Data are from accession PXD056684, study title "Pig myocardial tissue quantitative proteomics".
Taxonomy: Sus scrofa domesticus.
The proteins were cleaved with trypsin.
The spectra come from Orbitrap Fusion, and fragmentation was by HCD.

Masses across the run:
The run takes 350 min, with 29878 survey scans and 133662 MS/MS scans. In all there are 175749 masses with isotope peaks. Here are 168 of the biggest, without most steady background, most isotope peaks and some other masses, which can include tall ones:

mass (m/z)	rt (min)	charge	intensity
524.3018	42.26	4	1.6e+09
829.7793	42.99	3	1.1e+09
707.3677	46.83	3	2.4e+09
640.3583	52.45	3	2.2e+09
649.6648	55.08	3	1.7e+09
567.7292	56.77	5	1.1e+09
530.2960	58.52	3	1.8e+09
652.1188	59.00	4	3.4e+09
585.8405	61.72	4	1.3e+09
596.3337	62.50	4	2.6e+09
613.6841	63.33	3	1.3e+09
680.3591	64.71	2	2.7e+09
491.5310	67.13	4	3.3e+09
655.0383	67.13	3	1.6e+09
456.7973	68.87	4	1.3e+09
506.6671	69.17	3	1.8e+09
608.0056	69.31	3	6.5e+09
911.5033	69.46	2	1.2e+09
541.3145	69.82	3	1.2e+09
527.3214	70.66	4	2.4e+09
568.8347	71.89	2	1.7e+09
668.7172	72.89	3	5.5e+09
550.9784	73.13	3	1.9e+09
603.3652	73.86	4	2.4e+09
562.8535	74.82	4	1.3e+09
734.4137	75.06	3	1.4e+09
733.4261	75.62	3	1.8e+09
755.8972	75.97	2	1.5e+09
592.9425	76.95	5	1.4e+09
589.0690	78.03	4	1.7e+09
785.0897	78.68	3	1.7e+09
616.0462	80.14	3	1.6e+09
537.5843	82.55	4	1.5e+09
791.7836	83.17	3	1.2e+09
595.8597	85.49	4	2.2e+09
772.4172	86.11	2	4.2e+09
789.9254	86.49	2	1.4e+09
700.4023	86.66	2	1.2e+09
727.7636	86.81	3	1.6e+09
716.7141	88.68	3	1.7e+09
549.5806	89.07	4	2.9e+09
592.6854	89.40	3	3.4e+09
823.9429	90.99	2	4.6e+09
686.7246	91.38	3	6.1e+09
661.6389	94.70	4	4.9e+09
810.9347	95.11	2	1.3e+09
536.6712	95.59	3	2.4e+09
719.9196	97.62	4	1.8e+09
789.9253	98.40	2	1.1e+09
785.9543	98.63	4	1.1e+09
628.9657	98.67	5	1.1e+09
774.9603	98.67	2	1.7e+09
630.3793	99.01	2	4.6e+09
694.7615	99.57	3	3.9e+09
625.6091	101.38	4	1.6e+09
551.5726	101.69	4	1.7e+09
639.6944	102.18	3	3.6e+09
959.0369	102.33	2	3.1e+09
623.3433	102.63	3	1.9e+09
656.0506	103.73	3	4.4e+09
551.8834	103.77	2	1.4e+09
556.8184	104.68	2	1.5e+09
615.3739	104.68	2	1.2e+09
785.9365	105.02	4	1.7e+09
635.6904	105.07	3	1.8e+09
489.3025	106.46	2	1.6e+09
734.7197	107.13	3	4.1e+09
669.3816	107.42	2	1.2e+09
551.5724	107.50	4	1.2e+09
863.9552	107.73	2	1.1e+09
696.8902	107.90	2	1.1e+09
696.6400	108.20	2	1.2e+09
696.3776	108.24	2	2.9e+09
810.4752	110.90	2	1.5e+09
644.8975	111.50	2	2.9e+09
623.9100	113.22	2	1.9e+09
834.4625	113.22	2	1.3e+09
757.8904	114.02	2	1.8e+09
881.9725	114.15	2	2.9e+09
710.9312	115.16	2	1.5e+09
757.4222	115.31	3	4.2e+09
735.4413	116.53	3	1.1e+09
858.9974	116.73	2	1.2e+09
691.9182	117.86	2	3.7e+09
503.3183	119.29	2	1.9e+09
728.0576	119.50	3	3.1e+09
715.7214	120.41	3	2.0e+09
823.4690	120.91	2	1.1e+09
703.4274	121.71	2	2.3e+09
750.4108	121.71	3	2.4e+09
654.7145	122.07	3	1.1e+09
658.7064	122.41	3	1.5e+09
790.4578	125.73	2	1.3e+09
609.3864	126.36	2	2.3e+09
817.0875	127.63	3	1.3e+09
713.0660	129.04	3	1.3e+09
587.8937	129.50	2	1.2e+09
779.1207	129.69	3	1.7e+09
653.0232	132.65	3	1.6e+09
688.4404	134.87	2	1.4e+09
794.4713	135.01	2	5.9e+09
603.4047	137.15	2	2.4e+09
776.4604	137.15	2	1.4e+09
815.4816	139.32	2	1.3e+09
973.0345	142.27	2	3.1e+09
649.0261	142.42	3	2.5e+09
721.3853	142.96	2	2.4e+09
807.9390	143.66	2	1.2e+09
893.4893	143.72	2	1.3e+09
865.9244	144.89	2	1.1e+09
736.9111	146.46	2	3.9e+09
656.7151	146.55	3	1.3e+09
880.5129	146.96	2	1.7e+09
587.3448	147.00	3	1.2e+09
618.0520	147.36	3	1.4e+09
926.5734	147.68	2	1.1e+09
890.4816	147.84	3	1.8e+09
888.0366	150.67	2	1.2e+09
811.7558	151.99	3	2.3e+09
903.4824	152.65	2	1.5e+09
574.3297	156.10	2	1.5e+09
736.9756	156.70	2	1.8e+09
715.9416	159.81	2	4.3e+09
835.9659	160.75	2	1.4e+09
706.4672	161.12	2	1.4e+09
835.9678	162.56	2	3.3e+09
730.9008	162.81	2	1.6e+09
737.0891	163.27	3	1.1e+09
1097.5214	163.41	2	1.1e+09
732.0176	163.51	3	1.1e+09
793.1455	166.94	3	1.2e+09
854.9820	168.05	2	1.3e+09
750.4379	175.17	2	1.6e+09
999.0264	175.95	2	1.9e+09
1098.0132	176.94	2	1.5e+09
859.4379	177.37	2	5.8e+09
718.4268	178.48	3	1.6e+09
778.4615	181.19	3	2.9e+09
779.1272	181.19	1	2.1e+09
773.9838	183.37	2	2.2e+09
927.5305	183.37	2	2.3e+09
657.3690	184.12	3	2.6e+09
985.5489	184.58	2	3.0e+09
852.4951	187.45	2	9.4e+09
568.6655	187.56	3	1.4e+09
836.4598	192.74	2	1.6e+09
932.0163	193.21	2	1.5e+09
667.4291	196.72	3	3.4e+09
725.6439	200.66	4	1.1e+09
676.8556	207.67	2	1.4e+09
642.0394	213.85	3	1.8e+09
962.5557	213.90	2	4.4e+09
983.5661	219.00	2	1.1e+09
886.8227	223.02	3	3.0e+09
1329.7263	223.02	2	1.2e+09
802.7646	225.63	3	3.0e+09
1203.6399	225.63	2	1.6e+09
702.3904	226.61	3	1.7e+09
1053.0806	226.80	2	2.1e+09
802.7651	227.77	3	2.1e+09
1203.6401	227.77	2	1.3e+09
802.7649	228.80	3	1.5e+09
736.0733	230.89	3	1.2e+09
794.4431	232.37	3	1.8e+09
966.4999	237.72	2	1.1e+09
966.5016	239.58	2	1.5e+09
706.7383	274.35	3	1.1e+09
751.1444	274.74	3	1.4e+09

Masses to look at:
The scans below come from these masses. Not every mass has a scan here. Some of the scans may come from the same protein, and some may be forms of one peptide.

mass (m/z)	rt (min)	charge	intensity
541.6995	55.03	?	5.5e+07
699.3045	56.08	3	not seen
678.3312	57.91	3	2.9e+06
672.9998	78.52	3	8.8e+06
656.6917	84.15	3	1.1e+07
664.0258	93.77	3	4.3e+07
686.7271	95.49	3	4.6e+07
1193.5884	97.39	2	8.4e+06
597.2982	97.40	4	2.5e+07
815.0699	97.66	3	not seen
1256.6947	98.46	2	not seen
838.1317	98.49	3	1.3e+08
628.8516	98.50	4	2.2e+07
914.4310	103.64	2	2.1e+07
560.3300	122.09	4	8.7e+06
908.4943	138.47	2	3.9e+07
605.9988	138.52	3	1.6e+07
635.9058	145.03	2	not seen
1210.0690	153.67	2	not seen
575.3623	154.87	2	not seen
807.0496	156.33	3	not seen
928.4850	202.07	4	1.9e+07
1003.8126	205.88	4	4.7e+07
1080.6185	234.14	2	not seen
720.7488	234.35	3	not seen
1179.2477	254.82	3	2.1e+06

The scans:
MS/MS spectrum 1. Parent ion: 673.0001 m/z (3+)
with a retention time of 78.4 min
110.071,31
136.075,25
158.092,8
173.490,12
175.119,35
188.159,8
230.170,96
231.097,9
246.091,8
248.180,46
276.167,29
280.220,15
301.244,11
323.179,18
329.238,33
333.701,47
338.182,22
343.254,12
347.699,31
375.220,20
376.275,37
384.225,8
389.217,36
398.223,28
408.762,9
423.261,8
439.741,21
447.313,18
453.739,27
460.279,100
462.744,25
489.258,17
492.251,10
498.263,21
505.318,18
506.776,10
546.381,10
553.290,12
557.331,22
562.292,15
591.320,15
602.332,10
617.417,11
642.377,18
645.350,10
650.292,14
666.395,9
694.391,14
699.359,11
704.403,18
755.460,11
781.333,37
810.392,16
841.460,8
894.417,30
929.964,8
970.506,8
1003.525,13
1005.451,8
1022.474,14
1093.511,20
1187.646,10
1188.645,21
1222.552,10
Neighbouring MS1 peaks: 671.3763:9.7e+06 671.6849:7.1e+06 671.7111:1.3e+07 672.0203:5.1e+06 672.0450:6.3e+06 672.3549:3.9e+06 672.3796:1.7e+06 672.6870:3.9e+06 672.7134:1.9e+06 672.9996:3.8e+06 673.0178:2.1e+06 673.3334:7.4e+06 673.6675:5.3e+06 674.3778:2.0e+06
Sequence: [TMT6plex]-VMPHTEAQIMNMETR
How sure: confident
Runners-up: n/a
Source protein: Medium-chain acyl-CoA ligase ACSF2, mitochondrial (ACSF2, A0A8D1GYE4)
Fragment ions: [(460.279, "b2+"), (230.170, "cleaved tag"), (781.333, "y6+"), (389.217, "b5-H2O++"), (175.119, "y1+"), (329.238, "b1+"), (110.071, "immonium H"), (347.699, "b4++"), (894.417, "y7+"), (276.167, "y2+"), (398.223, "b5++"), (453.739, "b6-H2O++"), (462.744, "b6++"), (557.331, "b3+"), (498.263, "b7++"), (1093.511, "y9+"), (489.258, "b7-H2O++"), (562.292, "b8++"), (650.292, "y5+"), (694.391, "b4+"), (1022.474, "y8+"), (553.290, "b8-H2O++"), (301.244, "a1+"), (1222.552, "y10+"), (231.097, "internal TE"), (666.395, "a4+"), (1005.451, "y8-NH3+"), (246.091, "internal MN"), (158.092, "y1-NH3+")]

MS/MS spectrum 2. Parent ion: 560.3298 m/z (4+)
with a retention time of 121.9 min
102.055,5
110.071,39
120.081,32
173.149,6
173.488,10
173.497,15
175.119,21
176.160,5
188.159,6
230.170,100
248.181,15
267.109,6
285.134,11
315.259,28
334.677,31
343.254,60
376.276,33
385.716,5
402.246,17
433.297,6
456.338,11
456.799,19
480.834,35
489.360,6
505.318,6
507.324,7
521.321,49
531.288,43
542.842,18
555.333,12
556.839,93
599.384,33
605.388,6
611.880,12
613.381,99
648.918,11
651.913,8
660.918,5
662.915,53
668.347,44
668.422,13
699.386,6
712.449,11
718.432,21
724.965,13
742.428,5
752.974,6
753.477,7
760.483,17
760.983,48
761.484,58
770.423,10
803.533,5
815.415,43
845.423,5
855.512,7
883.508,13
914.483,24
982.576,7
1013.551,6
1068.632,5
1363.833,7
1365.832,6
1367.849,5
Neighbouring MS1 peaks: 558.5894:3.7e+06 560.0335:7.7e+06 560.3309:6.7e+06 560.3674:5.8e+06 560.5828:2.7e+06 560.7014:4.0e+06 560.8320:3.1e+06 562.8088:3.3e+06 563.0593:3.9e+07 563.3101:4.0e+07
Sequence: [TMT6plex]-IPDK[TMT6plex]EALVVFHENIR
How sure: confident
Runners-up: n/a
Source protein: Medium-chain acyl-CoA ligase ACSF2, mitochondrial (ACSF2, A0A8D1GYE4)
Fragment ions: [(230.170, "cleaved tag"), (613.381, "b7++"), (556.839, "b6++"), (343.254, "b1+"), (662.915, "b8++"), (521.321, "b5++"), (668.347, "y5+"), (531.288, "y4+"), (815.415, "y6+"), (110.071, "immonium H"), (120.081, "immonium F"), (334.677, "y5++"), (315.259, "a1+"), (914.483, "y7+"), (175.119, "y1+"), (456.799, "b4++"), (402.246, "y3+"), (883.508, "internal PDK[TMT6plex]EAL"), (555.333, "b3+"), (712.449, "b9++"), (285.134, "internal FH"), (770.423, "internal PDK[TMT6plex]EA"), (1013.551, "y8+"), (699.386, "internal PDK[TMT6plex]E"), (267.109, "internal HE"), (102.055, "immonium E")]

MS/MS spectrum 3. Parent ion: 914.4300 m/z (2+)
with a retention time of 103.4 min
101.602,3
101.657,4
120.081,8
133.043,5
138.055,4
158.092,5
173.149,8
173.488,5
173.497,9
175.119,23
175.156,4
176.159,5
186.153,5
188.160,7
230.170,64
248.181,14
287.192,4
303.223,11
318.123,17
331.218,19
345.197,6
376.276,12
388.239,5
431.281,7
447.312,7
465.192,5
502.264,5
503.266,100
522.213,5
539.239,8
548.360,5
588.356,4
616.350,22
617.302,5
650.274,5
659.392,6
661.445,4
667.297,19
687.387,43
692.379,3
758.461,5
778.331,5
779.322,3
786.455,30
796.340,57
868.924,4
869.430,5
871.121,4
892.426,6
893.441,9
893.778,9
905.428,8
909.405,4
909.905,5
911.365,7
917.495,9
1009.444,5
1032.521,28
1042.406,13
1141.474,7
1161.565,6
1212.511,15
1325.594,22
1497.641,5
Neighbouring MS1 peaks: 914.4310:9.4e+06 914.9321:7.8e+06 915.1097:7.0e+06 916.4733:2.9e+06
Sequence: [TMT6plex]-TGDIAVMDEQGFC[Carbamidomethyl]R
How sure: confident
Runners-up: n/a
Source protein: Medium-chain acyl-CoA ligase ACSF2, mitochondrial (ACSF2, A0A8D1GYE4)
Fragment ions: [(503.266, "b3+"), (230.170, "cleaved tag"), (796.340, "y6+"), (687.387, "b5+"), (786.455, "b6+"), (1032.521, "b8+"), (175.119, "y1+"), (1325.594, "y11+"), (616.350, "b4+"), (667.297, "y5+"), (331.218, "b1+"), (318.123, "y2-NH3+"), (1212.511, "y10+"), (1042.406, "y8+"), (303.223, "a1+"), (917.495, "b7+"), (539.239, "y4+"), (120.081, "immonium F"), (905.428, "parent-H2O++"), (1141.474, "y9+"), (911.365, "y7+"), (659.392, "a5+"), (1161.565, "b9+"), (778.331, "y6-H2O+"), (465.192, "y3-NH3+"), (1497.641, "y13+"), (133.043, "immonium C(cam)"), (522.213, "y4-NH3+"), (650.274, "y5-NH3+"), (388.239, "b2+"), (158.092, "y1-NH3+"), (758.461, "a6+"), (588.356, "a4+")]

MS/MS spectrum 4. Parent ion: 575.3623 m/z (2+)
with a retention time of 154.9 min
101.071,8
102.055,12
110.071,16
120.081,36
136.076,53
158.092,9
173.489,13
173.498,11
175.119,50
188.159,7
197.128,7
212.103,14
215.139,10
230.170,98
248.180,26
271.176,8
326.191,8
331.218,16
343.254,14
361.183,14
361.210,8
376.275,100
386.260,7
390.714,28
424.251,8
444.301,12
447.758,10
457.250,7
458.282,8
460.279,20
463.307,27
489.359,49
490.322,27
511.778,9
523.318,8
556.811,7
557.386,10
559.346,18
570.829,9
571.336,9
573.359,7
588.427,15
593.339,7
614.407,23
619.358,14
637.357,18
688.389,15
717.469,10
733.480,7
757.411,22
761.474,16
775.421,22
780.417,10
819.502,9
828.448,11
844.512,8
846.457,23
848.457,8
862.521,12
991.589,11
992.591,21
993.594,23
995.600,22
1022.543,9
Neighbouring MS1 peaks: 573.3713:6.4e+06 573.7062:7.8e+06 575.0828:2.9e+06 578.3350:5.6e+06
Sequence: [TMT6plex]-TLLGFTLR
How sure: confident
Runners-up: n/a
Source protein: Acyl-CoA dehydrogenase family member 10 isoform b (A0A480LLN3)
Fragment ions: [(230.170, "cleaved tag"), (175.119, "y1+"), (120.081, "immonium F"), (614.407, "b4+"), (331.218, "b1+"), (761.474, "b5+"), (444.301, "b2+"), (862.521, "b6+"), (557.386, "b3+"), (819.502, "y7+"), (158.092, "y1-NH3+"), (844.512, "b6-H2O+"), (271.176, "y2-NH3+"), (733.480, "a5+"), (593.339, "y5+")]
Probably co-isolated: [TMT6plex]-MVVESAYEVIK[TMT6plex] [z=3] - y1+ 376.275, b2+ 460.279, y2+ 489.359, b3+ 559.346, y3+ 588.427, b4+ 688.389, y4+ 717.469, b5+ 775.421, b6+ 846.457

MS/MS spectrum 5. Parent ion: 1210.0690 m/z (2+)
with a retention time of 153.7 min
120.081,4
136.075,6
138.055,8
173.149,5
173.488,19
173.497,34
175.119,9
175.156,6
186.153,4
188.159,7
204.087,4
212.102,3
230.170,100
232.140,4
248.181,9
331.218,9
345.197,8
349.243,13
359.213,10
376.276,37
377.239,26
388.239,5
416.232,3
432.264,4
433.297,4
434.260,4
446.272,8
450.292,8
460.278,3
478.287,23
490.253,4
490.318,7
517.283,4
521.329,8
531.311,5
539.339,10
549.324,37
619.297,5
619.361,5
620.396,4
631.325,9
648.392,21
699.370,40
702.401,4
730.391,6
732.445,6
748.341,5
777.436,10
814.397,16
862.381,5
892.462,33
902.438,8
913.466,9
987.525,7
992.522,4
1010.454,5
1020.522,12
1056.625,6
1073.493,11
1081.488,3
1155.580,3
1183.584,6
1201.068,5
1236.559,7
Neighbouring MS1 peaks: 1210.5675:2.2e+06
Sequence: [TMT6plex]-FTAVEDQYYC[Carbamidomethyl]VDC[Carbamidomethyl]YK[TMT6plex]
How sure: confident
Runners-up: n/a
Source protein: Four and a half LIM domains protein 1 (F6PXR6)
Fragment ions: [(230.170, "cleaved tag"), (699.370, "y3+"), (376.276, "y1+"), (549.324, "b3+"), (892.462, "b6+"), (377.239, "b1+"), (478.287, "b2+"), (648.392, "b4+"), (814.397, "y4+"), (349.243, "a1+"), (1020.522, "b7+"), (1073.493, "y6+"), (777.436, "b5+"), (539.339, "y2+"), (913.466, "y5+"), (450.292, "a2+"), (521.329, "a3+"), (1236.559, "y7+"), (1183.584, "b8+"), (136.075, "immonium Y"), (1201.068, "parent-H2O++"), (531.311, "b3-H2O+"), (992.522, "a7+"), (620.396, "a4+"), (120.081, "immonium F"), (460.278, "b2-H2O+")]
Probably co-isolated: [TMT6plex]-DATNVGDEGGFAPNILENK[TMT6plex] [z=2] - b2+ 416.232, y2+ 490.318, b3+ 517.283, y3+ 619.361, b4+ 631.325, b5+ 730.391, y4+ 732.445, b7+ 902.438, y7+ 1056.625

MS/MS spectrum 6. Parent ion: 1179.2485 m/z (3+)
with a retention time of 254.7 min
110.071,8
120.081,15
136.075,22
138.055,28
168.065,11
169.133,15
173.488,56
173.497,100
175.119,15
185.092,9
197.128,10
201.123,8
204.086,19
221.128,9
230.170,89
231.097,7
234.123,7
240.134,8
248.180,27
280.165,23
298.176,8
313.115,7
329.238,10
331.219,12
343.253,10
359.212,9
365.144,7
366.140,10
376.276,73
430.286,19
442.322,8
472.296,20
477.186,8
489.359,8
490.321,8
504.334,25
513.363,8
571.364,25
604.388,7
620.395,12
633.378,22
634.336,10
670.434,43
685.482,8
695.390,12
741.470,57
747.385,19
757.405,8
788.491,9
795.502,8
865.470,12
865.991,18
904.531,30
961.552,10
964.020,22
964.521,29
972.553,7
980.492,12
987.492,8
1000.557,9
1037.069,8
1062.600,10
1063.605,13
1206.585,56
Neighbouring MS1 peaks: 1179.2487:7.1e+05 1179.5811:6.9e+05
Sequence: [TMT6plex]-ELVVAYGTTENSPVTFMNFPEDTMEQK[TMT6plex]
How sure: confident
Runners-up: n/a
Source protein: Medium-chain acyl-CoA ligase ACSF2, mitochondrial (ACSF2, A0A8D1GYE4)
Fragment ions: [(230.170, "cleaved tag"), (376.276, "y1+"), (741.470, "b5+"), (1206.585, "y8+"), (670.434, "b4+"), (904.531, "b6+"), (504.334, "y2+"), (571.364, "b3+"), (280.165, "internal PVT-H2O"), (136.075, "immonium Y"), (633.378, "y3+"), (472.296, "b2+"), (747.385, "y4-NH3+"), (120.081, "immonium F"), (865.470, "y5+"), (331.219, "a1+"), (980.492, "y6+"), (961.552, "b7+"), (1062.600, "b8+"), (359.212, "b1+"), (298.176, "internal PVT")]

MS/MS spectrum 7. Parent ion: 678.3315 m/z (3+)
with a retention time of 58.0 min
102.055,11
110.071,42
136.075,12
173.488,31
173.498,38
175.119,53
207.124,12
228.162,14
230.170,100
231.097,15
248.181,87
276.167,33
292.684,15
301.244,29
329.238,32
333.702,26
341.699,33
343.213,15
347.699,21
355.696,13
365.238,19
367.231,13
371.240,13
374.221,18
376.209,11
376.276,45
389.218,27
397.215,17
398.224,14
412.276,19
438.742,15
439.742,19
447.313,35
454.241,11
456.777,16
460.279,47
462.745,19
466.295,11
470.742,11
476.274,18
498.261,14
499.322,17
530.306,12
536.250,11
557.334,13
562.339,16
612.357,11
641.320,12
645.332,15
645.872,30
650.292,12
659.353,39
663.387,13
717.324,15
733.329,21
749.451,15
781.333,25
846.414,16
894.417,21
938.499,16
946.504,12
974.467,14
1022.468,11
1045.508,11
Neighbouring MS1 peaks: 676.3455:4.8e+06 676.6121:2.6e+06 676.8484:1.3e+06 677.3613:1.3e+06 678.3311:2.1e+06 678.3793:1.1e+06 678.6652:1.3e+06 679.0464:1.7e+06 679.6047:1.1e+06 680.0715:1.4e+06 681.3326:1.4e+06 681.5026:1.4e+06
Against scan 1, the neutral mass is about 15.99 Da heavier. The peaks in common include that scan's b1+, y1+, y2+, y5+, y6+, y7+ and y8+. Shifted by that mass, divided by the ion's charge: that scan's b2+ to 476.274, b4++ to 355.696, b6++ to 470.742.
Sequence: [TMT6plex]-VM[Oxidation]PHTEAQIMNMETR
How sure: fairly confident
Runners-up: [TMT6plex]-VMPHTEAQIM[Oxidation]NMETR (doubtful)
Same sequence; the site is what is uncertain.
Source protein: Medium-chain acyl-CoA ligase ACSF2, mitochondrial (ACSF2, A0A8D1GYE4)
Fragment ions (top candidate): [(230.170, "cleaved tag"), (175.119, "y1+"), (110.071, "immonium H"), (276.167, "y2+"), (329.238, "b1+"), (301.244, "a1+"), (781.333, "y6+"), (894.417, "y7+"), (412.276, "b2-CH4SO+"), (476.274, "b2+"), (397.215, "b5-H2O++"), (355.696, "b4++"), (650.292, "y5+"), (102.055, "immonium E"), (470.742, "b6++"), (536.250, "y4+"), (1022.468, "y8+")]

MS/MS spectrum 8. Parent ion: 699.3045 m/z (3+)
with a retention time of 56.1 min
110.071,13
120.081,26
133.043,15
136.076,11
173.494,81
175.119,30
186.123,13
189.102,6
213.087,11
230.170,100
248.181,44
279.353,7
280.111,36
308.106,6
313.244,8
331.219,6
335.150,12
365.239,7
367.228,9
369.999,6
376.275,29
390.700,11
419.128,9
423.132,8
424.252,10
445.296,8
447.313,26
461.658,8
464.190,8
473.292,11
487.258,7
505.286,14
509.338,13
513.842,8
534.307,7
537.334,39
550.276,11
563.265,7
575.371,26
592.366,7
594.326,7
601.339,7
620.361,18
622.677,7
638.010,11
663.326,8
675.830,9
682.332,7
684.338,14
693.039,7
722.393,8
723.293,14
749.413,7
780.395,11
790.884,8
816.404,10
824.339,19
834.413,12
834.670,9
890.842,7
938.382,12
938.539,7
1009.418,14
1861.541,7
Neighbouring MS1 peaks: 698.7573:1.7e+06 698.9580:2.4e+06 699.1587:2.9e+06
Sequence: C[Carbamidomethyl]FDK[TMT6plex]FC[Carbamidomethyl]ANTC[Carbamidomethyl]VEC[Carbamidomethyl]R
How sure: confident
Runners-up: n/a
Source protein: Four and a half LIM domains protein 1 (F6PXR6)
Fragment ions: [(230.170, "cleaved tag"), (280.111, "a2+"), (175.119, "y1+"), (120.081, "immonium F"), (824.339, "y6+"), (620.361, "internal FDK[TMT6plex]"), (133.043, "a1+"), (1009.418, "y8+"), (723.293, "y5+"), (938.382, "y7+"), (335.150, "y2+"), (780.395, "b4+"), (390.700, "b4++"), (423.132, "b3+"), (464.190, "y3+"), (563.265, "y4+"), (308.106, "b2+")]

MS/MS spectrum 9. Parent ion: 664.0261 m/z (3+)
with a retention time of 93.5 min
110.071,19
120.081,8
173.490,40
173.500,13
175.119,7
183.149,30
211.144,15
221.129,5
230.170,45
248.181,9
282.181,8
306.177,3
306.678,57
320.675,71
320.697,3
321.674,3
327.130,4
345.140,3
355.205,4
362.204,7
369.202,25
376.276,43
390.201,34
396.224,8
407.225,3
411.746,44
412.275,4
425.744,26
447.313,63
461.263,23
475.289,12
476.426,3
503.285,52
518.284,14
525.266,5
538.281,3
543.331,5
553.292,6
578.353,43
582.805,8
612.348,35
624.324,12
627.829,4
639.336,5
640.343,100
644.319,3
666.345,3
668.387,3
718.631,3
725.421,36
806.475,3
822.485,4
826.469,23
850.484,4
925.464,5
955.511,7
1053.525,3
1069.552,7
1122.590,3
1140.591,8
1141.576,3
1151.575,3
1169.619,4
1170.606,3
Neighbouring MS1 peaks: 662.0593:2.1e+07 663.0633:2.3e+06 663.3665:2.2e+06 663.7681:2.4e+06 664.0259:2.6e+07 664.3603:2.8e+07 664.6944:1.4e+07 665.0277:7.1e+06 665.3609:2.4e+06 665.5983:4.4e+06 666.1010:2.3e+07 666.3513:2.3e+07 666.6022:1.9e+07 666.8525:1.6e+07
Sequence: [TMT6plex]-C[Carbamidomethyl]LHPLANETFMAK[TMT6plex]
How sure: confident
Runners-up: n/a
Source protein: Four and a half LIM domains protein 1 (F6PXR6)
Fragment ions: [(640.343, "b3+"), (320.675, "b3++"), (447.313, "y2+"), (503.285, "b2+"), (230.170, "cleaved tag"), (376.276, "y1+"), (578.353, "y3+"), (725.421, "y4+"), (612.348, "a3+"), (390.201, "b1+"), (183.149, "internal PL-CO"), (425.744, "b5++"), (369.202, "b4++"), (461.263, "b6++"), (826.469, "y5+"), (110.071, "immonium H"), (211.144, "internal PL"), (518.284, "b7++"), (624.324, "b9-H2O++"), (475.289, "a2+"), (120.081, "immonium F"), (1140.591, "y8+"), (582.805, "b8++"), (282.181, "internal PLA"), (396.224, "internal PLAN"), (1069.552, "y7+"), (955.511, "y6+"), (362.204, "a1+"), (525.266, "internal PLANE"), (850.484, "b5+"), (822.485, "a5+"), (327.130, "internal NET-H2O"), (1122.590, "y8-H2O+"), (345.140, "internal NET")]

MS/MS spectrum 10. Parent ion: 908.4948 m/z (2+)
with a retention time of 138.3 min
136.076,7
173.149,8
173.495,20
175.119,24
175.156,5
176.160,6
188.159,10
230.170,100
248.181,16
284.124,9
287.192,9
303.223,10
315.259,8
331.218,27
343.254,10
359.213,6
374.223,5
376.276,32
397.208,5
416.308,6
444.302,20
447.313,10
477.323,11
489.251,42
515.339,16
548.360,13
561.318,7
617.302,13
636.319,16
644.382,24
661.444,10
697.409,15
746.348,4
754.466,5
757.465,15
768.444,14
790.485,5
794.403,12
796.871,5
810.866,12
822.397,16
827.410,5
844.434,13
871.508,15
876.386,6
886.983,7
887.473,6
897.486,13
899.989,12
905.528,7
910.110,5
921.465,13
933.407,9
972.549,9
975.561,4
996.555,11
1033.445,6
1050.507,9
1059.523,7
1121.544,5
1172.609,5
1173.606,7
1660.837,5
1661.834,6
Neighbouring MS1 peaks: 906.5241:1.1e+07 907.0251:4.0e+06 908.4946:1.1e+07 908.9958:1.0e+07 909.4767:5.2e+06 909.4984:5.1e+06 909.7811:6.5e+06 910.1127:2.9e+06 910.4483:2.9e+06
Sequence: [TMT6plex]-TLAELNTPGELC[Carbamidomethyl]IR
How sure: confident
Runners-up: n/a
Source protein: Medium-chain acyl-CoA ligase ACSF2, mitochondrial (ACSF2, A0A8D1GYE4)
Fragment ions: [(230.170, "cleaved tag"), (331.218, "b1+"), (644.382, "b4+"), (175.119, "y1+"), (444.302, "b2+"), (515.339, "b3+"), (871.508, "b6+"), (757.465, "b5+"), (844.434, "y7+"), (899.989, "parent-NH3++"), (303.223, "a1+"), (284.124, "internal PGE"), (972.549, "b7+"), (1173.606, "y10+ iso1"), (561.318, "y4+"), (1059.523, "y9+"), (416.308, "a2+"), (1172.609, "y10+"), (397.208, "internal PGEL"), (827.410, "y7-NH3+")]
Probably co-isolated: [TMT6plex]-GSDFWVEAGYTK[TMT6plex] [z=2] - b2+ 374.223, y1+ 376.276, y2+ 477.323, b3+ 489.251, b4+ 636.319, y4+ 697.409, y5+ 768.444, b5+ 822.397, y6+ 897.486, b6+ 921.465, y7+ 996.555, b7+ 1050.507, b8+ 1121.544

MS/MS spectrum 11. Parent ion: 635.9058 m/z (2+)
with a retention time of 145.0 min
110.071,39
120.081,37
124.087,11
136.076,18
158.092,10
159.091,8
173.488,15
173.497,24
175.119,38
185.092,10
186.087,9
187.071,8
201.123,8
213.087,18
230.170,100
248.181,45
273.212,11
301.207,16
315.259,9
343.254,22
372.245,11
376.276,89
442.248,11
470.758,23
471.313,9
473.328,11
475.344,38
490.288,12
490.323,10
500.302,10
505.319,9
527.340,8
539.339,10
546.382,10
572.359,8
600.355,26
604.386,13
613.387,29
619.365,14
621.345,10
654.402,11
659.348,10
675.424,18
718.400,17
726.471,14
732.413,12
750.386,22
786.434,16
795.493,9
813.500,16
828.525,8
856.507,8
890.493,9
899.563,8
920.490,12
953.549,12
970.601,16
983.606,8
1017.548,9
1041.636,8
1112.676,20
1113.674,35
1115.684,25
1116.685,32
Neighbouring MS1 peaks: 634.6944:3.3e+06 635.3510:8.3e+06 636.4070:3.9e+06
Sequence: [TMT6plex]-AAAGLLSIGLR
How sure: confident
Runners-up: n/a
Source protein: Medium-chain acyl-CoA ligase ACSF2, mitochondrial (ACSF2, A0A8D1GYE4)
Fragment ions: [(230.170, "cleaved tag"), (175.119, "y1+"), (613.387, "b5+"), (301.207, "b1+"), (813.500, "b7+"), (970.601, "y10+"), (726.471, "b6+"), (372.245, "b2+"), (273.212, "a1+"), (158.092, "y1-NH3+"), (500.302, "b4+"), (795.493, "b7-H2O+"), (828.525, "y8+"), (899.563, "y9+"), (983.606, "b9+")]

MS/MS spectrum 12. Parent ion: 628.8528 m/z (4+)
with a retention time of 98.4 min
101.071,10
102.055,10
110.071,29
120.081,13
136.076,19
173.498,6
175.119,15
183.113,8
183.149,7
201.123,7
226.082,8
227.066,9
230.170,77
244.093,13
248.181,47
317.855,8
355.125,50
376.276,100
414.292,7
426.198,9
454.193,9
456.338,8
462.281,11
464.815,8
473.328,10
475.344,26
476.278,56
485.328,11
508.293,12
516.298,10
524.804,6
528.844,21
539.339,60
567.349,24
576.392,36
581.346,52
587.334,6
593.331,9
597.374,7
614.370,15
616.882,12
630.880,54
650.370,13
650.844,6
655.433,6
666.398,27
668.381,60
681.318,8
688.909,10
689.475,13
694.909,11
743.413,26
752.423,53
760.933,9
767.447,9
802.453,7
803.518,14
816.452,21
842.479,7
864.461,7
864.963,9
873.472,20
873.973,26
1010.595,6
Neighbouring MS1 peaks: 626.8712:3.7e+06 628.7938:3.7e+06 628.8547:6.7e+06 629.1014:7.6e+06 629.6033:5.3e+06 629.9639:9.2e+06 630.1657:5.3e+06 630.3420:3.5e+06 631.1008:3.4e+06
Sequence: [TMT6plex]-GC[Carbamidomethyl]FK[TMT6plex]PIVAGDQNVEYK[TMT6plex]
How sure: confident
Runners-up: n/a
Source protein: Four and a half LIM domains protein 1 (F6PXR6)
Fragment ions: [(376.276, "y1+"), (230.170, "cleaved tag"), (539.339, "y2+"), (668.381, "y3+"), (476.278, "b4++"), (630.880, "b7++"), (752.423, "b10++"), (581.346, "b6++"), (666.398, "b8++"), (873.973, "b12++ iso1"), (743.413, "b10-H2O++"), (816.452, "b11++"), (873.472, "b12++"), (136.076, "immonium Y"), (650.370, "y3-H2O+"), (244.093, "internal DQ"), (120.081, "immonium F"), (694.909, "b9++"), (101.071, "immonium Q"), (102.055, "immonium E"), (767.447, "y4+"), (864.963, "b12-NH3++"), (864.461, "y5-NH3+"), (524.804, "b5++")]

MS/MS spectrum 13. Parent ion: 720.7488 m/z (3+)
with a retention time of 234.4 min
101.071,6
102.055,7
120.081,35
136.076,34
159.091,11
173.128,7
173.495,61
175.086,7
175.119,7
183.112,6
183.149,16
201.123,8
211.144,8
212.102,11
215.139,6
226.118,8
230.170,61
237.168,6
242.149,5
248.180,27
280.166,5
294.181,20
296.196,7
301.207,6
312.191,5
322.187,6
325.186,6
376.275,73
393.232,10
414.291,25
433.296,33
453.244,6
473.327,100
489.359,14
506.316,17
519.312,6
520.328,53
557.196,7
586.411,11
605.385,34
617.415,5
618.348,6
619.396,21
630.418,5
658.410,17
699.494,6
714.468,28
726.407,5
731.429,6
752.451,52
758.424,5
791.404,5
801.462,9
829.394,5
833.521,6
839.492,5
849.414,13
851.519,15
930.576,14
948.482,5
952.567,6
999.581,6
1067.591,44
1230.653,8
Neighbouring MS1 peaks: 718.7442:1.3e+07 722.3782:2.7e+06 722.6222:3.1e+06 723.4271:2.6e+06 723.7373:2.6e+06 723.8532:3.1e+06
Sequence: [TMT6plex]-YIVFVTDYPLTVSGK[TMT6plex]
How sure: confident
Runners-up: n/a
Source protein: Medium-chain acyl-CoA ligase ACSF2, mitochondrial (ACSF2, A0A8D1GYE4)
Fragment ions: [(376.275, "y1+"), (230.170, "cleaved tag"), (520.328, "y3+"), (752.451, "b4+"), (1067.591, "b7+"), (120.081, "immonium F"), (136.076, "immonium Y"), (605.385, "b3+"), (433.296, "y2+"), (619.396, "y4+"), (294.181, "internal PLT-H2O"), (506.316, "b2+"), (183.149, "internal PL-CO"), (851.519, "b5+"), (930.576, "y7+"), (393.232, "b1+"), (211.144, "internal PL"), (201.123, "internal VT"), (1230.653, "b8+"), (173.128, "internal VT-CO"), (183.112, "internal VT-H2O"), (215.139, "internal LT"), (833.521, "y6+"), (952.567, "b6+"), (312.191, "internal PLT")]

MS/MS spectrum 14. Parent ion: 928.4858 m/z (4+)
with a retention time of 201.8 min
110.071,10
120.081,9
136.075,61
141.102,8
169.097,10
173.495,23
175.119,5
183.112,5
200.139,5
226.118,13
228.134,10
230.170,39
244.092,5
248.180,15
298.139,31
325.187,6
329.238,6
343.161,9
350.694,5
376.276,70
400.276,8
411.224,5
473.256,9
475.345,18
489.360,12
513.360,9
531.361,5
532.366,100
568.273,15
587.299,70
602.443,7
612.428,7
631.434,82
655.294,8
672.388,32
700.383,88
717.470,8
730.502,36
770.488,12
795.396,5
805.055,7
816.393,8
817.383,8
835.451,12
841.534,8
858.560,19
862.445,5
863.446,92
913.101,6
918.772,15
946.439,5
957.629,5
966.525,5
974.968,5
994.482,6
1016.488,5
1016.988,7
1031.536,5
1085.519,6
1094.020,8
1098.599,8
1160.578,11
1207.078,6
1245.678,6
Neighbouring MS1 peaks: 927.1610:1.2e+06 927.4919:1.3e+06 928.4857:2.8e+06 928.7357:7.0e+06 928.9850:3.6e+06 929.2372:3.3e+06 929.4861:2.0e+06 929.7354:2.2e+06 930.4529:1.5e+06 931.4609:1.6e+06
Sequence: [TMT6plex]-GGENIYPAELEDFFHTHPQVQDVQVVGVK[TMT6plex]
How sure: confident
Runners-up: n/a
Source protein: Medium-chain acyl-CoA ligase ACSF2, mitochondrial (ACSF2, A0A8D1GYE4)
Fragment ions: [(532.366, "y3+"), (863.446, "b6+"), (700.383, "b5+"), (631.434, "y4+"), (587.299, "b4+"), (376.276, "y1+"), (136.075, "immonium Y"), (230.170, "cleaved tag"), (730.502, "y5+"), (672.388, "a5+"), (298.139, "internal PAE"), (858.560, "y6+"), (475.345, "y2+"), (918.772, "b22+++"), (568.273, "internal PQVQD"), (226.118, "internal PQ"), (835.451, "a6+"), (1160.578, "b9+"), (169.097, "internal PA"), (110.071, "immonium H"), (228.134, "internal NI"), (343.161, "internal VQD"), (473.256, "b3+"), (120.081, "immonium F"), (841.534, "y6-NH3+"), (1094.020, "b17++"), (655.294, "internal PAELED"), (141.102, "internal PA-CO"), (1016.988, "b16-H2O++ iso1"), (325.187, "internal PQV"), (994.482, "b24+++"), (1031.536, "b8+"), (974.968, "b15++"), (244.092, "internal EN"), (1016.488, "b16-H2O++"), (957.629, "y7+"), (411.224, "internal PAEL"), (200.139, "internal NI-CO")]
Probably co-isolated: [TMT6plex]-VALVTASTDGIGLAIAR [z=2] - y1+ 175.119, b2+ 400.276, b3+ 513.360, b4+ 612.428, y8+ 770.488, y13+ 1245.678

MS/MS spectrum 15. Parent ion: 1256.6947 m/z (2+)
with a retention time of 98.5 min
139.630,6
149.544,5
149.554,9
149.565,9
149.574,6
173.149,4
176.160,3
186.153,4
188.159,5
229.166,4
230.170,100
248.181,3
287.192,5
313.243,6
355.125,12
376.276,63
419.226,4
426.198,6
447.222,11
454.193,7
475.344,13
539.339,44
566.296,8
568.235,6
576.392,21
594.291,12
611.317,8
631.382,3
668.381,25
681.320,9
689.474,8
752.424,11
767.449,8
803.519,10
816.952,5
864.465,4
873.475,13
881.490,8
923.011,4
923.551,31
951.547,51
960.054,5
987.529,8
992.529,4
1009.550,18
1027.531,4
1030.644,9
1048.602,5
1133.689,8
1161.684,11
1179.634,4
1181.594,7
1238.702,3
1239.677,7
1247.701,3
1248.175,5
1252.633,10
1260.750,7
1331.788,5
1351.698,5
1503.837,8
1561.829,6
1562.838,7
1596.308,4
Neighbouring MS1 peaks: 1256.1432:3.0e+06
The same neutral mass as scan 12, in a different charge state and at about the same time. Recurring here: that scan's b10++, b12++, y1+, y2+, y3+ and y4+.
Sequence: [TMT6plex]-GC[Carbamidomethyl]FK[TMT6plex]PIVAGDQNVEYK[TMT6plex]
How sure: confident
Runners-up: n/a
Source protein: Four and a half LIM domains protein 1 (F6PXR6)
Fragment ions: [(230.170, "cleaved tag"), (376.276, "y1+"), (951.547, "b4+"), (539.339, "y2+"), (923.551, "a4+"), (668.381, "y3+"), (1009.550, "y6+"), (873.475, "b12++"), (594.291, "b3+"), (447.222, "b2+"), (1161.684, "b6+"), (752.424, "b10++"), (1252.633, "y9+"), (566.296, "a3+"), (881.490, "y5+"), (767.449, "y4+"), (1503.837, "b10+"), (1133.689, "a6+"), (987.529, "b14++"), (1260.750, "b7+"), (1562.838, "y12+ iso1"), (1181.594, "y8+"), (1561.829, "y12+"), (1331.788, "b8+"), (1248.175, "parent-NH3++"), (1351.698, "y10+"), (960.054, "y13++"), (287.192, "b1+"), (1048.602, "b5+"), (992.529, "y6-NH3+"), (923.011, "b13++"), (419.226, "a2+"), (864.465, "y5-NH3+")]

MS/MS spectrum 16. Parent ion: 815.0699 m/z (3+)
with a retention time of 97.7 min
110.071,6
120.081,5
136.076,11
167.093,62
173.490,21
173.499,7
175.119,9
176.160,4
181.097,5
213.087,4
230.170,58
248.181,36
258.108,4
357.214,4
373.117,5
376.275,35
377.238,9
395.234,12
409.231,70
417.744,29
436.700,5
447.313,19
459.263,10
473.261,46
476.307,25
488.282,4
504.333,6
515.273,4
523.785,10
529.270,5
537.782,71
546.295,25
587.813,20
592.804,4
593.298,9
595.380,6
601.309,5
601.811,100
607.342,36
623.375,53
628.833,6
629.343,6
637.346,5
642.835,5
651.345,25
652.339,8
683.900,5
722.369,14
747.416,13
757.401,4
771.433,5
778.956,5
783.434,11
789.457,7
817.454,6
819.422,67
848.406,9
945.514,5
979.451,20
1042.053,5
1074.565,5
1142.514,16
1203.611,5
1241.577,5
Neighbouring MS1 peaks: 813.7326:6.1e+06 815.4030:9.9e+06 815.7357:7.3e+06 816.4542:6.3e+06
Sequence: [TMT6plex]-FVFH[Carbamidomethyl]QEQVYC[Carbamidomethyl]PDC[Carbamidomethyl]AK[TMT6plex]
How sure: fairly confident
Runners-up: n/a
Source protein: Four and a half LIM domains protein 1 (F6PXR6)
Fragment ions: [(601.811, "b7++"), (537.782, "b6++"), (409.231, "b4++"), (819.422, "y5+"), (230.170, "cleaved tag"), (623.375, "b3+"), (473.261, "b5++"), (607.342, "y3+"), (376.275, "y1+"), (476.307, "b2+"), (651.345, "b8++"), (979.451, "y6+"), (447.313, "y2+"), (1142.514, "y7+"), (722.369, "y4+"), (136.076, "immonium Y"), (593.298, "b7-NH3++"), (377.238, "b1+"), (789.457, "a4+"), (595.380, "a3+"), (817.454, "b4+"), (110.071, "immonium H"), (120.081, "immonium F"), (642.835, "b8-NH3++"), (373.117, "internal C[Carbamidomethyl]PD"), (529.270, "b6-NH3++"), (1074.565, "b6+"), (945.514, "b5+"), (1241.577, "y8+"), (592.804, "b7-H2O++"), (258.108, "internal QE"), (213.087, "internal PD")]

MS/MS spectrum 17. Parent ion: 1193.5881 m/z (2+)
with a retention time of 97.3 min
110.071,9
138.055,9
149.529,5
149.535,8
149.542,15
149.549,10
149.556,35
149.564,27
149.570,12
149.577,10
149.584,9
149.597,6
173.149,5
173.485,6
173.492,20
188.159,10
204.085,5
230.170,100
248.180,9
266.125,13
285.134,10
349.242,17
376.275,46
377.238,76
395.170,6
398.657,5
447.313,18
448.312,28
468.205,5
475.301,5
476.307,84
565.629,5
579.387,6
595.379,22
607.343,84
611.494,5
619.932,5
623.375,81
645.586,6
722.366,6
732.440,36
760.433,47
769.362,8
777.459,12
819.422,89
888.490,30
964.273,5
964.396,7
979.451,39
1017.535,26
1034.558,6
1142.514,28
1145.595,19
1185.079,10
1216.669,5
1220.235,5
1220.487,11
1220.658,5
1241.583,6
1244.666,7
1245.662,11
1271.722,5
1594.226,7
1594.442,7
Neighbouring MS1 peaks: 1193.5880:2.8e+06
Against scan 16, the neutral mass is about 57.03 Da lighter. The peaks in common include that scan's y1+, y2+, y3+, y4+, y5+, y6+, y7+ and y8+. Shifted by that mass: that scan's b4+ to 760.433, b5+ to 888.490, b6+ to 1017.535.
Sequence: [TMT6plex]-FVFHQEQVYC[Carbamidomethyl]PDC[Carbamidomethyl]AK[TMT6plex]
How sure: confident
Runners-up: n/a
Source protein: Four and a half LIM domains protein 1 (F6PXR6)
Fragment ions: [(230.170, "cleaved tag"), (819.422, "y5+"), (476.307, "b2+"), (607.343, "y3+"), (623.375, "b3+"), (377.238, "b1+"), (760.433, "b4+"), (376.275, "y1+"), (979.451, "y6+"), (732.440, "a4+"), (888.490, "b5+"), (1142.514, "y7+"), (448.312, "a2+"), (1017.535, "b6+"), (595.379, "a3+"), (1145.595, "b7+"), (447.313, "y2+"), (349.242, "a1+"), (266.125, "internal HQ"), (285.134, "internal FH"), (1185.079, "parent-NH3++"), (110.071, "immonium H"), (1244.666, "b8+"), (722.366, "y4+"), (1241.583, "y8+"), (395.170, "internal HQE"), (1216.669, "a8+")]

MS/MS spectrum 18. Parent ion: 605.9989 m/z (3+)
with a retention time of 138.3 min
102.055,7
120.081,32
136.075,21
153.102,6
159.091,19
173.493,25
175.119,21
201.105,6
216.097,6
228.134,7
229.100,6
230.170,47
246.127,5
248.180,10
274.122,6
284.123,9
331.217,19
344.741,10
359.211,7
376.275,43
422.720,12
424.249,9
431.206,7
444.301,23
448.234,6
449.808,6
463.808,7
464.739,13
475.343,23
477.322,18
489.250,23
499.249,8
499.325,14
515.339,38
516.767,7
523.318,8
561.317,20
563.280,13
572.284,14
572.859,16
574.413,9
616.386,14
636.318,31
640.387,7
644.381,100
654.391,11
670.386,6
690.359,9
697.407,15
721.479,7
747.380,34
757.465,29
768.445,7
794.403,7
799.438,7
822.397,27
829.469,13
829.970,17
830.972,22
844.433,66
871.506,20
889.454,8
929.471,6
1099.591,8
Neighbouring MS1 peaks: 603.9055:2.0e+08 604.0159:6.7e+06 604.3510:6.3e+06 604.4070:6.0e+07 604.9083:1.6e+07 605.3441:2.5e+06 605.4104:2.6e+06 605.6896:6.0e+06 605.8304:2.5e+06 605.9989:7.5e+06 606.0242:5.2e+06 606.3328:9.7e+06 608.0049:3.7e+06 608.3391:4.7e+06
The same neutral mass as scan 10, in a different charge state and at about the same time. Shared peaks include that scan's b2+, b3+, b4+, b5+, b6+, y1+, y4+ and y7+.
Sequence: [TMT6plex]-TLAELNTPGELC[Carbamidomethyl]IR
How sure: confident
Runners-up: n/a
Source protein: Medium-chain acyl-CoA ligase ACSF2, mitochondrial (ACSF2, A0A8D1GYE4)
Fragment ions: [(644.381, "b4+"), (844.433, "y7+"), (230.170, "cleaved tag"), (515.339, "b3+"), (747.380, "y6+"), (757.465, "b5+"), (444.301, "b2+"), (175.119, "y1+"), (561.317, "y4+"), (871.506, "b6+"), (331.217, "b1+"), (616.386, "a4+"), (422.720, "y7++"), (690.359, "y5+"), (284.123, "internal PGE"), (102.055, "immonium E"), (431.206, "y3-NH3+"), (448.234, "y3+")]
Probably co-isolated: [TMT6plex]-GSDFWVEAGYTK[TMT6plex] [z=3] - y1+ 376.275, y2+ 477.322, b3+ 489.250, b4+ 636.318, y3+ 640.387, y4+ 697.407, y5+ 768.445, b5+ 822.397

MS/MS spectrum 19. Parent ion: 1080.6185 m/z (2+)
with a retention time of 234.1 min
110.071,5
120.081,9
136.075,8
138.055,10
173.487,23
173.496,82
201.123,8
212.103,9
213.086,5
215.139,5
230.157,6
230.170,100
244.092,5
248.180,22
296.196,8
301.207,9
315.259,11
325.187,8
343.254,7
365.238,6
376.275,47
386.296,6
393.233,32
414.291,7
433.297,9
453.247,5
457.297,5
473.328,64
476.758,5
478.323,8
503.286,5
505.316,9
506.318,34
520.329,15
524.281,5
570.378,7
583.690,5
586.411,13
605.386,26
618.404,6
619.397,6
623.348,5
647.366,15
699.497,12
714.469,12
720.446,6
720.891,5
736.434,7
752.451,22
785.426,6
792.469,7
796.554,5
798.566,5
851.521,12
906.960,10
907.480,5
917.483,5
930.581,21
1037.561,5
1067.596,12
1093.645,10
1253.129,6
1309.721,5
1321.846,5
The same neutral mass as scan 13, at another charge and at about the same time. Recurring here: that scan's b4+, b5+, b7+, y1+, y2+, y3+, y4+ and y7+.
Sequence: [TMT6plex]-YIVFVTDYPLTVSGK[TMT6plex]
How sure: confident
Runners-up: n/a
Source protein: Medium-chain acyl-CoA ligase ACSF2, mitochondrial (ACSF2, A0A8D1GYE4)
Fragment ions: [(230.170, "cleaved tag"), (376.275, "y1+"), (506.318, "b2+"), (393.233, "b1+"), (605.386, "b3+"), (752.451, "b4+"), (930.581, "y7+"), (520.329, "y3+"), (851.521, "b5+"), (1067.596, "b7+"), (1093.645, "y8+"), (433.297, "y2+"), (120.081, "immonium F"), (136.075, "immonium Y"), (478.323, "a2+"), (365.238, "a1+"), (619.397, "y4+"), (720.446, "y5+"), (1309.721, "y10+")]

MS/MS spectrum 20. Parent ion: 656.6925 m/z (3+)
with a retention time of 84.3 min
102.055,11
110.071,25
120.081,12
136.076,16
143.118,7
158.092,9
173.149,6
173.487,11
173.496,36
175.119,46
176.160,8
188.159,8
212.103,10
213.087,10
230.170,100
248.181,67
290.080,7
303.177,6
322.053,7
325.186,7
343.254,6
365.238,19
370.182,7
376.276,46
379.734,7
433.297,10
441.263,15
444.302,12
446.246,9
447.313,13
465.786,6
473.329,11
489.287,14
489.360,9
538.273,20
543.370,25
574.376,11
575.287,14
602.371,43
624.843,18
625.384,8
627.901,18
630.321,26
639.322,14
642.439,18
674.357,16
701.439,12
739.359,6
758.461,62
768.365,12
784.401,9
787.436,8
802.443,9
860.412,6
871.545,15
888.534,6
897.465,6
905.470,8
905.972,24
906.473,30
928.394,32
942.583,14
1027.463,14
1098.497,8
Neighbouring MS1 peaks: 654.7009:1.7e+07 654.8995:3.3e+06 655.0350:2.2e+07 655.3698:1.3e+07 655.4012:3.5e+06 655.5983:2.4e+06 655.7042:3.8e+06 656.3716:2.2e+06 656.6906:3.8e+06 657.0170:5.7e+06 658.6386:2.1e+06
Sequence: [TMT6plex]-TDEVIGQDK[TMT6plex]WYR
How sure: fairly confident
Runners-up: n/a
Source protein: Medium-chain acyl-CoA ligase ACSF2, mitochondrial (ACSF2, A0A8D1GYE4)
Fragment ions: [(230.170, "cleaved tag"), (175.119, "y1+"), (136.076, "immonium Y"), (674.357, "b4+"), (441.263, "y4++"), (575.287, "b3+"), (102.055, "immonium E"), (446.246, "b2+"), (158.092, "y1-NH3+"), (787.436, "b5+")]
Probably co-isolated: [TMT6plex]-TTGLVGLAVC[Carbamidomethyl]ETPHER [z=3] - b3+ 489.287, y4+ 538.273, b4+ 602.371, y5+ 639.322, b5+ 701.439, b6+ 758.461, y6+ 768.365, b7+ 871.545, y7+ 928.394, b8+ 942.583, y8+ 1027.463, y9+ 1098.497

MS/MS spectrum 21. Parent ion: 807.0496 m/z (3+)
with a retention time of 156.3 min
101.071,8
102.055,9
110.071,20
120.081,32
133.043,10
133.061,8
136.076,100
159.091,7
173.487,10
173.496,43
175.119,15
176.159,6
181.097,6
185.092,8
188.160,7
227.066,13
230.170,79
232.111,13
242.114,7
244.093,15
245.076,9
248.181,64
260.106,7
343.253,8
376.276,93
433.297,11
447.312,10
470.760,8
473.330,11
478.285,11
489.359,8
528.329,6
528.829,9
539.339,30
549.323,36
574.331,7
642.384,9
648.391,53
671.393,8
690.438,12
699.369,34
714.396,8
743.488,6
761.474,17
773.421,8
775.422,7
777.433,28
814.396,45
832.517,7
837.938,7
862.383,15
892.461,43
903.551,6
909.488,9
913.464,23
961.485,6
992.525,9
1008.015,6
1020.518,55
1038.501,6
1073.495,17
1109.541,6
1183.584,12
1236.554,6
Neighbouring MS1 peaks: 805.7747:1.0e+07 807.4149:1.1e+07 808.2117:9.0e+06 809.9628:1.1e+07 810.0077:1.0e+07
The same neutral mass as scan 5, at another charge, but 3 min later. The peaks in common include that scan's b8+, y1+, y2+, y3+, y4+, y5+, y6+ and y7+.
Sequence: [TMT6plex]-FTAVEDQYYC[Carbamidomethyl]VDC[Carbamidomethyl]YK[TMT6plex]
How sure: confident
Runners-up: n/a
Source protein: Four and a half LIM domains protein 1 (F6PXR6)
Fragment ions: [(136.076, "immonium Y"), (376.276, "y1+"), (230.170, "cleaved tag"), (1020.518, "b7+"), (648.391, "b4+"), (814.396, "y4+"), (892.461, "b6+"), (549.323, "b3+"), (699.369, "y3+"), (120.081, "immonium F"), (539.339, "y2+"), (777.433, "b5+"), (913.464, "y5+"), (1073.495, "y6+"), (244.093, "internal DQ"), (227.066, "internal ED-H2O"), (232.111, "internal C[Carbamidomethyl]V-CO"), (1183.584, "b8+"), (478.285, "b2+"), (133.043, "immonium C(cam)"), (245.076, "internal ED"), (102.055, "immonium E"), (992.525, "a7+"), (101.071, "immonium Q"), (260.106, "internal C[Carbamidomethyl]V"), (1236.554, "y7+")]

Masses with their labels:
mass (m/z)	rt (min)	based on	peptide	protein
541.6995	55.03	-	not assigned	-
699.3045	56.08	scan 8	C[Carbamidomethyl]FDK[TMT6plex]FC[Carbamidomethyl]ANTC[Carbamidomethyl]VEC[Carbamidomethyl]R	Four and a half LIM domains protein 1 (F6PXR6)
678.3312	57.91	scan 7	[TMT6plex]-VM[Oxidation]PHTEAQIMNMETR (site uncertain)	ACSF2
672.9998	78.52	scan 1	[TMT6plex]-VMPHTEAQIMNMETR	ACSF2
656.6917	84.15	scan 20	[TMT6plex]-TDEVIGQDK[TMT6plex]WYR	ACSF2
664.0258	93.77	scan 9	[TMT6plex]-C[Carbamidomethyl]LHPLANETFMAK[TMT6plex]	Four and a half LIM domains protein 1 (F6PXR6)
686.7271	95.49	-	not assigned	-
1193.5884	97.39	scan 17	[TMT6plex]-FVFHQEQVYC[Carbamidomethyl]PDC[Carbamidomethyl]AK[TMT6plex]	Four and a half LIM domains protein 1 (F6PXR6)
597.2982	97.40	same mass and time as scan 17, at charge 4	[TMT6plex]-FVFHQEQVYC[Carbamidomethyl]PDC[Carbamidomethyl]AK[TMT6plex]	Four and a half LIM domains protein 1 (F6PXR6)
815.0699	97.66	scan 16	[TMT6plex]-FVFH[Carbamidomethyl]QEQVYC[Carbamidomethyl]PDC[Carbamidomethyl]AK[TMT6plex]	Four and a half LIM domains protein 1 (F6PXR6)
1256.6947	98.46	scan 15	[TMT6plex]-GC[Carbamidomethyl]FK[TMT6plex]PIVAGDQNVEYK[TMT6plex]	Four and a half LIM domains protein 1 (F6PXR6)
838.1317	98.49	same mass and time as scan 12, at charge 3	[TMT6plex]-GC[Carbamidomethyl]FK[TMT6plex]PIVAGDQNVEYK[TMT6plex]	Four and a half LIM domains protein 1 (F6PXR6)
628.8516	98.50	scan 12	[TMT6plex]-GC[Carbamidomethyl]FK[TMT6plex]PIVAGDQNVEYK[TMT6plex]	Four and a half LIM domains protein 1 (F6PXR6)
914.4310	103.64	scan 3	[TMT6plex]-TGDIAVMDEQGFC[Carbamidomethyl]R	ACSF2
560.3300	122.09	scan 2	[TMT6plex]-IPDK[TMT6plex]EALVVFHENIR	ACSF2
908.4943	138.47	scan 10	[TMT6plex]-TLAELNTPGELC[Carbamidomethyl]IR	ACSF2
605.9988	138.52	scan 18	[TMT6plex]-TLAELNTPGELC[Carbamidomethyl]IR	ACSF2
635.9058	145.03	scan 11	[TMT6plex]-AAAGLLSIGLR	ACSF2
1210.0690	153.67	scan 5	[TMT6plex]-FTAVEDQYYC[Carbamidomethyl]VDC[Carbamidomethyl]YK[TMT6plex]	Four and a half LIM domains protein 1 (F6PXR6)
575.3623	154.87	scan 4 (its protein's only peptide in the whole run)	[TMT6plex]-TLLGFTLR	Acyl-CoA dehydrogenase family member 10 isoform b (A0A480LLN3) (rests on one peptide)
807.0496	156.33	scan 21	[TMT6plex]-FTAVEDQYYC[Carbamidomethyl]VDC[Carbamidomethyl]YK[TMT6plex]	Four and a half LIM domains protein 1 (F6PXR6)
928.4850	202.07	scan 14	[TMT6plex]-GGENIYPAELEDFFHTHPQVQDVQVVGVK[TMT6plex]	ACSF2
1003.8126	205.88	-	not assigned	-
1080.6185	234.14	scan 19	[TMT6plex]-YIVFVTDYPLTVSGK[TMT6plex]	ACSF2
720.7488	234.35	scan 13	[TMT6plex]-YIVFVTDYPLTVSGK[TMT6plex]	ACSF2
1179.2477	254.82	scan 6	[TMT6plex]-ELVVAYGTTENSPVTFMNFPEDTMEQK[TMT6plex]	ACSF2

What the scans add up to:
- Scans 1, 2, 3, 6, 7, 10, 11, 13, 14, 18, 19 and 20: 9 peptides of Medium-chain acyl-CoA ligase ACSF2, mitochondrial (ACSF2, A0A8D1GYE4). These scans cover residues 211-225, 238-248, 529-555, 562-590, 605-630, 642-670 and 711-725 of its 741 residues.
- Scans 5, 8, 9, 12, 15, 16, 17 and 21: 5 peptides of Four and a half LIM domains protein 1 (F6PXR6). These scans cover residues 75-88, 115-127, 147-162, 244-258 and 308-322 of its 324 residues.